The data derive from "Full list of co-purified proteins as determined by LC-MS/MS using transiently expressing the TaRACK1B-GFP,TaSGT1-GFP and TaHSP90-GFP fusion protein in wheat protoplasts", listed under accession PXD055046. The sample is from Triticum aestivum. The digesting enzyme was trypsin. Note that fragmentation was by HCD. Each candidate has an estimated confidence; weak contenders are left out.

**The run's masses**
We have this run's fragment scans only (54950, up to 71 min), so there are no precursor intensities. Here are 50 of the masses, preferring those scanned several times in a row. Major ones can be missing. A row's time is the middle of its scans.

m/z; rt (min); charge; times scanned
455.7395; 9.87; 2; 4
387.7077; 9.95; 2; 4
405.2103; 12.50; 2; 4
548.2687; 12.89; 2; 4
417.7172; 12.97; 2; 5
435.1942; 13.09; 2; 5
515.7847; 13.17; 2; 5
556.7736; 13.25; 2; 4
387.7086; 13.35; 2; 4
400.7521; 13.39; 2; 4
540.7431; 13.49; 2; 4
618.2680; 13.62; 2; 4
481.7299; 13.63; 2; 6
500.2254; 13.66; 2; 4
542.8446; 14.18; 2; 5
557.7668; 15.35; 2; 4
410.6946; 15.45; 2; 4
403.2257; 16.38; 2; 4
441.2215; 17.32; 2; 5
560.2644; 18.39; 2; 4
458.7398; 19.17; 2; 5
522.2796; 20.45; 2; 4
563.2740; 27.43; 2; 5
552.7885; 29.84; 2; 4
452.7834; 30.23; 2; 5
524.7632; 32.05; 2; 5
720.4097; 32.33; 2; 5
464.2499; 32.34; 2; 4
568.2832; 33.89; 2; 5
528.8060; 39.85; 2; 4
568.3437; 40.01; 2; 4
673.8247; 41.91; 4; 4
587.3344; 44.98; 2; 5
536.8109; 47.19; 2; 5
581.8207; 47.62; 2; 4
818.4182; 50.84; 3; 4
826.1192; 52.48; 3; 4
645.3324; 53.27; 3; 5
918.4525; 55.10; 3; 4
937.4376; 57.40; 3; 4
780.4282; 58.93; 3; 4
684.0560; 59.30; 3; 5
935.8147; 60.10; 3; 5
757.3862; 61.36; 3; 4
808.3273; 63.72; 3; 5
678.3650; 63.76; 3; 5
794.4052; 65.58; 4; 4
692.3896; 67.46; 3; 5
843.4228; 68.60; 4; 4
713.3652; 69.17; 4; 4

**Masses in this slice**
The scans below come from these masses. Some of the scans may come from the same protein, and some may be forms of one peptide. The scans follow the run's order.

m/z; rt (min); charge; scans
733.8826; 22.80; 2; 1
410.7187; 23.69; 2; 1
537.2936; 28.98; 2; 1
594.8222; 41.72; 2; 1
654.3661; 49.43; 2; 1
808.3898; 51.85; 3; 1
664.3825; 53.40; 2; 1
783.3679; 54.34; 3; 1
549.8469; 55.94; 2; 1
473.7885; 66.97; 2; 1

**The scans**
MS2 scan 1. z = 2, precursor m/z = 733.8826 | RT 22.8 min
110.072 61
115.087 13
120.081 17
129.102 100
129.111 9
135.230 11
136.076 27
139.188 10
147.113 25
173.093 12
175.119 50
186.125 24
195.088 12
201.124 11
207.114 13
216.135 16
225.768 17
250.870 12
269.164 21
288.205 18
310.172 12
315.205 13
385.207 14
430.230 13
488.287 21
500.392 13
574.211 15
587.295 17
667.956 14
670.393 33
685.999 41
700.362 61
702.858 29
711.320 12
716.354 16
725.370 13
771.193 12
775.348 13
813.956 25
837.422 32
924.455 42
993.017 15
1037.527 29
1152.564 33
Matched peaks: 175.119 is y1 +R | 288.205 is y2 +L | 488.287 is y4 +AE | 700.362 is y6 +PD | 837.422 is y7 +H | 924.455 is y8 +S | 1037.527 is y9 +L | 1152.564 is y10 +D | 216.135 is b2 +SK | 315.205 is b3 +V | 430.230 is b4 +D | 725.370 is precursor-NH3^2 | 110.072 is H immonium
Sequence: SKVDLSHPDAELR - 0.98
Source protein: ubiquitinyl hydrolase 1 (CAMPLR22A2D_LOCUS2447, A0A9R1ETA9)

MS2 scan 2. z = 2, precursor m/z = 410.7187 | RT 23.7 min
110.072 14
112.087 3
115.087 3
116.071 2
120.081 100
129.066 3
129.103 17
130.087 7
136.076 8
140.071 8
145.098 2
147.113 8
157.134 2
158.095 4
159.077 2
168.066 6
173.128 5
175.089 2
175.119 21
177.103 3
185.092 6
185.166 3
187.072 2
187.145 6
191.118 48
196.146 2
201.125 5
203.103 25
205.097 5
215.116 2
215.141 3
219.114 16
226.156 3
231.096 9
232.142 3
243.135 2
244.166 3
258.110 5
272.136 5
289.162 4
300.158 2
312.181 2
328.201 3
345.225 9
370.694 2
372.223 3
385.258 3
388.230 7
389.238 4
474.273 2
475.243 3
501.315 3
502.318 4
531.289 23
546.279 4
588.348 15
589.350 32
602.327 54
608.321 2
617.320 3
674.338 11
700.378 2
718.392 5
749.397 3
Matched peaks: 175.119 is y1 +R | 232.142 is y2 +G | 345.225 is y3 +L | 474.273 is y4 +E | 531.289 is y5 +G | 602.327 is y6 +A | 749.397 is y7 +F | 219.114 is b2 +AF | 158.095 is y1-NH3 | 215.116 is y2-NH3 | 328.201 is y3-NH3 | 191.118 is a2 | 129.066 is int. AG | 159.077 is int. GE-CO | 187.072 is int. GE | 215.141 is int. EL-CO | 243.135 is int. EL | 258.110 is int. AGE | 300.158 is int. GEL | 112.087 is R-NH3 immonium | 120.081 is F immonium
Sequence: AFAGELGR - 0.90; else AFADALGR - 0.05
Another sequence also explains some of the peaks.
Source protein: Ketoreductase domain-containing protein (CAMPLR22A2D_LOCUS1086, A0A7H4LD00)

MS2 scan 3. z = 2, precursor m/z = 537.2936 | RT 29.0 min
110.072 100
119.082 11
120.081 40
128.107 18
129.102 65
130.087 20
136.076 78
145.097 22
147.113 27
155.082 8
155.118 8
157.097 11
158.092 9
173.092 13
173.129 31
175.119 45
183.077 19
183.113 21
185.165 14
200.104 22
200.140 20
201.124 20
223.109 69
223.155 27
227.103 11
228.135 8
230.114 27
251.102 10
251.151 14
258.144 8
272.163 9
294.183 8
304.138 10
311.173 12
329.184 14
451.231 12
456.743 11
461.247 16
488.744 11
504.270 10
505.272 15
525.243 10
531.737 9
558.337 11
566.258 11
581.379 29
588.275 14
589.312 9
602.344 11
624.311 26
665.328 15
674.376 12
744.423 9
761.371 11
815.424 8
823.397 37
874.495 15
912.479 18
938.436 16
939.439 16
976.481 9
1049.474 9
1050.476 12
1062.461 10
Matched peaks: 147.113 is y1 +K | 504.270 is y4 +DIE | 674.376 is y6 +AV | 874.495 is y8 +SI | 200.104 is b2 +AQ | 129.102 is y1-H2O | 130.087 is y1-NH3 | 258.144 is y2-H2O | 329.184 is y6-NH3^2 | 183.077 is b2-NH3
Sequence: AQSIAVDIEK - 0.70; else another sequence or form - 0.30
Source protein: DUF7798 domain-containing protein (CFC21_053244, A0A9R1GAZ6), if the peptide is right

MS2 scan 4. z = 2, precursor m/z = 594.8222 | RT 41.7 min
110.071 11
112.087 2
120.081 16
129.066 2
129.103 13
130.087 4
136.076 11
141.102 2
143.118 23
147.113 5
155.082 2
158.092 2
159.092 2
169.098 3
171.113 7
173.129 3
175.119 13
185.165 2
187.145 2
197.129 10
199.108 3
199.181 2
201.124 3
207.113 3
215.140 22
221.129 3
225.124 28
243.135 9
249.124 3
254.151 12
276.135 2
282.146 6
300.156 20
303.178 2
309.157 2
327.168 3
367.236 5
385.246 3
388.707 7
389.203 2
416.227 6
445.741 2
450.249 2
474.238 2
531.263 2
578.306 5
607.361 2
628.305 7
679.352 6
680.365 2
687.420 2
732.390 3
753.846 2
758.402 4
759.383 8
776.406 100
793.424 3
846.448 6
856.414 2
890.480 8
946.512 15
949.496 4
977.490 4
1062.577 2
Matched peaks: 175.119 is y1 +R | 303.178 is y2 +Q | 450.249 is y3 +F | 578.306 is y4 +Q | 679.352 is y5 +T | 776.406 is y6 +P | 388.707 is y6^2 | 946.512 is y8 +GI | 243.135 is b2 +EL | 300.156 is b3 +G | 158.092 is y1-NH3 | 758.402 is y6-H2O | 759.383 is y6-NH3 | 225.124 is b2-H2O | 282.146 is b3-H2O | 215.140 is a2 | 143.118 is int. LG-CO | 171.113 is int. LG | 199.108 is int. PT | 276.135 is int. QF | 309.157 is int. PTQ-H2O | 327.168 is int. PTQ | 474.238 is int. PTQF | 112.087 is R-NH3 immonium | 120.081 is F immonium
Sequence: ELGIPTQFQR - 0.99
Source protein: ubiquitinyl hydrolase 1 (CAMPLR22A2D_LOCUS2447, A0A9R1ETA9)

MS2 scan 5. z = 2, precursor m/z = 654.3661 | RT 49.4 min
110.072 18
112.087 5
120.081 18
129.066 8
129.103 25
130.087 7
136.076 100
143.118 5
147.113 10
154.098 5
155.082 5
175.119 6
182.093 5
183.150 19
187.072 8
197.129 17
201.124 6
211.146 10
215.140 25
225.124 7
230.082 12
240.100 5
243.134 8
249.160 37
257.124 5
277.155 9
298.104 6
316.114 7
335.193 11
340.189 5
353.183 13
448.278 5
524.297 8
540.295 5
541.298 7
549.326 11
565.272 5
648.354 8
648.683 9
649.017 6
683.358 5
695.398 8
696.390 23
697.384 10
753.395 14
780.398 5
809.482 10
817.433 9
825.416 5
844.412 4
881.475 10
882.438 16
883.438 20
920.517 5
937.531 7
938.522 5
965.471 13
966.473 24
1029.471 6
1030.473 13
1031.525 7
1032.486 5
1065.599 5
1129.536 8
Matched peaks: 147.113 is y1 +K | 335.193 is y3 +ST | 448.278 is y4 +L | 549.326 is y5 +T | 696.390 is y6 +F | 809.482 is y7 +L | 937.531 is y8 +Q | 1065.599 is y9 +Q | 243.134 is b2 +EI | 129.103 is y1-H2O | 130.087 is y1-NH3 | 340.189 is y6-NH3^2 | 920.517 is y8-NH3 | 524.297 is y9-H2O^2 | 225.124 is b2-H2O | 353.183 is b3-H2O | 215.140 is a2 | 120.081 is F immonium
Sequence: EIQQLFTLSTK - 0.99
Source protein: DUF7798 domain-containing protein (CFC21_053244, A0A9R1GAZ6)

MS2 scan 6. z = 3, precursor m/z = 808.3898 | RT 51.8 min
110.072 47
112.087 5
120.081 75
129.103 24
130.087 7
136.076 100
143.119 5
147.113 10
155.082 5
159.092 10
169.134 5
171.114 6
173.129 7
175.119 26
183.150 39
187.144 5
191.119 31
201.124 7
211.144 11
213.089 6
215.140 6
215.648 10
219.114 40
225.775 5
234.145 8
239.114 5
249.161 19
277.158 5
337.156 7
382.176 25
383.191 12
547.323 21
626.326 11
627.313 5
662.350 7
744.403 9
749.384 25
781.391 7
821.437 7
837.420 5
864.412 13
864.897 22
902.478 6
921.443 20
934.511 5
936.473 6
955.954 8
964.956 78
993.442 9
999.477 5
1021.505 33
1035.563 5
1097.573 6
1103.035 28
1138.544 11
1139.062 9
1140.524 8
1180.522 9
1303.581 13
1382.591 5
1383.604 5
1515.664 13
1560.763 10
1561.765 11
Matched peaks: 175.119 is y1 +R | 547.323 is y5 | 662.350 is y6 +D | 749.384 is y7 +S | 864.412 is y8 +D | 993.442 is y9 +E | 1140.524 is y10 +F | 1303.581 is y11 +Y | 1515.664 is y13 +PD | 864.897 is y15^2 +GR | 921.443 is y16^2 +L | 964.956 is y17^2 +S | 1021.505 is y18^2 +I | 1103.035 is y19^2 +Y | 1138.544 is y20^2 +A | 219.114 is b2 +FA | 382.176 is b3 +Y | 955.954 is y17-H2O^2 | 191.119 is a2 | 143.119 is int. LG-CO | 171.114 is int. LG | 173.129 is int. IS-CO | 201.124 is int. IS | 213.089 is int. PD | 249.161 is int. YI-CO | 277.158 is int. YI | 112.087 is R-NH3 immonium | 120.081 is F immonium | 136.076 is Y immonium
Sequence: FAYISLGRPDYFEDSDTVATR - 0.99
Source protein: ubiquitinyl hydrolase 1 (CAMPLR22A2D_LOCUS2447, A0A9R1ETA9)

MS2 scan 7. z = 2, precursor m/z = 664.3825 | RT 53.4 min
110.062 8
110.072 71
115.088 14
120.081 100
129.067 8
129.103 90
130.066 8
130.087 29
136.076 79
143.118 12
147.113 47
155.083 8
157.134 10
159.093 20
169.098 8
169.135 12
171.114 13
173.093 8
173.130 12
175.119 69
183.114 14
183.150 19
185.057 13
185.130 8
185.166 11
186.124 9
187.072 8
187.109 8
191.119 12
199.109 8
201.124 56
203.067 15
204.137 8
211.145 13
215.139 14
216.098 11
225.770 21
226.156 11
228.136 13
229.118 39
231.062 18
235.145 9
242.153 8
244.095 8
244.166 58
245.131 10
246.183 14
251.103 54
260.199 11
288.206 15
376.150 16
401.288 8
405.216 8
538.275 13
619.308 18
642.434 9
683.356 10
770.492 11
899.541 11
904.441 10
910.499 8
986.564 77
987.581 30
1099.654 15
Matched peaks: 175.119 is y1 +R | 288.206 is y2 +L | 401.288 is y3 +I | 642.434 is y5 +QI | 770.492 is y6 +Q | 899.541 is y7 +E | 986.564 is y8 +S | 1099.654 is y9 +I | 229.118 is b2 +DL | 201.124 is a2
Sequence: DLISEQQIILR - 0.98
Source protein: Nuclear pore protein (CFC21_058585, A0A9R1GNC7)

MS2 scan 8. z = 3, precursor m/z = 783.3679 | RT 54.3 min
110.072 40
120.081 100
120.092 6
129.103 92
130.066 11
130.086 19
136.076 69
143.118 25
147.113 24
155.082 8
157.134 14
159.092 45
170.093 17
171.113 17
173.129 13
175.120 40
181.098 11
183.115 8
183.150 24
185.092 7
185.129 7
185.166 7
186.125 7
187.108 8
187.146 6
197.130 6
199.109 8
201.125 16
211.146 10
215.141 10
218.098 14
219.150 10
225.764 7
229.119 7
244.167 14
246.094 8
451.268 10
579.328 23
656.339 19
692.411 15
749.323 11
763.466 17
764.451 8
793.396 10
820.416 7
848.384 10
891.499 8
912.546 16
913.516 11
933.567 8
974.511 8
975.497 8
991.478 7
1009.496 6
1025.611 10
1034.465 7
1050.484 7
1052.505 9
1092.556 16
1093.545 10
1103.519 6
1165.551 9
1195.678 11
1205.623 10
Matched peaks: 175.120 is y1 +R | 656.339 is y6 | 793.396 is y7 +H | 1092.556 is y10 +GLE | 1205.623 is y11 +L | 246.094 is b2 +NM | 218.098 is a2 | 110.072 is H immonium | 136.076 is Y immonium | 159.092 is W immonium
Sequence: NMYGAWEQYLGLEHPDTAPR - 0.55; else another sequence or form - 0.45
Source protein: ubiquitinyl hydrolase 1 (CAMPLR22A2D_LOCUS2447, A0A9R1ETA9), if the peptide is right

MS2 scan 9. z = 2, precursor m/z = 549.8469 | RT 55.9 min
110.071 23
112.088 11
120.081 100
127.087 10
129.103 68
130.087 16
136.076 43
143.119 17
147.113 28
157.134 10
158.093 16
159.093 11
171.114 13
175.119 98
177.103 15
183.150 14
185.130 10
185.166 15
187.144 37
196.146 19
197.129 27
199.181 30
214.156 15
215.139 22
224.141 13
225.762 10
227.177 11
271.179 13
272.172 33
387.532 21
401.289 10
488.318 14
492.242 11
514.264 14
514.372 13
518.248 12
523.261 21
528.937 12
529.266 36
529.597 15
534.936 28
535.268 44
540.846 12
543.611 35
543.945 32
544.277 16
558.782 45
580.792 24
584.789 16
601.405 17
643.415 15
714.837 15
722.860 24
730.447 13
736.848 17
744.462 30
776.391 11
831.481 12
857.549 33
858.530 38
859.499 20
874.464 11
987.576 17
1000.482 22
Matched peaks: 175.119 is y1 +R | 401.289 is y3 +LL | 514.372 is y4 +I | 643.415 is y5 +E | 744.462 is y6 +T | 857.549 is y7 +L | 158.093 is y1-NH3 | 271.179 is y2-NH3 | 224.141 is b2-H2O | 214.156 is a2 | 540.846 is precursor-H2O^2 | 112.088 is R-NH3 immonium
Sequence: QLLTEILLR - 0.99
Source protein: Nuclear pore protein (CFC21_058585, A0A9R1GNC7)

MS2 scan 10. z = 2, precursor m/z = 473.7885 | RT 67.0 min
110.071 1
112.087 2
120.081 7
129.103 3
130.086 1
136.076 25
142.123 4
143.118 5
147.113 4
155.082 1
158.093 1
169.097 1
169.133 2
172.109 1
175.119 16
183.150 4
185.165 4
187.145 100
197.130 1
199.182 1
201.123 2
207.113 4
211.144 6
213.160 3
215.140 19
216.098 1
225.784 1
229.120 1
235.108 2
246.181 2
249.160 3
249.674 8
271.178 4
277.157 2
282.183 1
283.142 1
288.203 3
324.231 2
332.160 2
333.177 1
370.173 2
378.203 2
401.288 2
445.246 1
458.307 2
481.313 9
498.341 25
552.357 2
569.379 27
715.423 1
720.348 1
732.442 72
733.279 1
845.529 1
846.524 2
Matched peaks: 175.119 is y1 +R | 288.203 is y2 +I | 401.288 is y3 +L | 498.341 is y4 +P | 249.674 is y4^2 | 569.379 is y5 +A | 732.442 is y6 +Y | 845.529 is y7 +L | 215.140 is b2 +TL | 378.203 is b3 +Y | 158.093 is y1-NH3 | 271.178 is y2-NH3 | 481.313 is y4-NH3 | 552.357 is y5-NH3 | 715.423 is y6-NH3 | 197.130 is b2-H2O | 187.145 is a2 | 169.097 is int. AP | 183.150 is int. PL-CO | 207.113 is int. YA-CO | 211.144 is int. PL | 235.108 is int. YA | 249.160 is int. LY-CO | 277.157 is int. LY | 282.183 is int. APL | 324.231 is int. PLI | 332.160 is int. YAP | 445.246 is int. LYAP | 112.087 is R-NH3 immonium | 136.076 is Y immonium
Sequence: TLYAPLIR - 0.80; else TIYAPLIR - 0.15
The I/L forms fit the peaks equally well.

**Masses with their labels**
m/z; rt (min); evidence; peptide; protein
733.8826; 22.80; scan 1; SKVDLSHPDAELR; ubiquitinyl hydrolase 1 (A0A9R1ETA9)
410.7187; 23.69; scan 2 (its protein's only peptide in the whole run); AFAGELGR; Ketoreductase domain-containing protein (A0A7H4LD00) (rests on one peptide)
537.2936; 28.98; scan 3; AQSIAVDIEK (uncertain); DUF7798 domain-containing protein (A0A9R1GAZ6), if the peptide is right
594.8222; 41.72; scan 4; ELGIPTQFQR; ubiquitinyl hydrolase 1 (A0A9R1ETA9)
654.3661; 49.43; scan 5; EIQQLFTLSTK; DUF7798 domain-containing protein (A0A9R1GAZ6)
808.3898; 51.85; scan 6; FAYISLGRPDYFEDSDTVATR; ubiquitinyl hydrolase 1 (A0A9R1ETA9)
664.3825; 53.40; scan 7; DLISEQQIILR; Nuclear pore protein (A0A9R1GNC7)
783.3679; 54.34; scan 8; NMYGAWEQYLGLEHPDTAPR (uncertain); ubiquitinyl hydrolase 1 (A0A9R1ETA9), if the peptide is right
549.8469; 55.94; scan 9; QLLTEILLR; Nuclear pore protein (A0A9R1GNC7)
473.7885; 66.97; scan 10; TLYAPLIR (I or L uncertain); -

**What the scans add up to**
- Scans 1, 4 and 6: 3 peptides of ubiquitinyl hydrolase 1 (CAMPLR22A2D_LOCUS2447, A0A9R1ETA9). These scans cover residues 619-628, 941-953 and 1056-1076 of its 1119 residues. Scan 8 may belong here too.
- Scans 7 and 9: 2 peptides of Nuclear pore protein (CFC21_058585, A0A9R1GNC7). These scans cover residues 629-637 and 751-761 of its 868 residues.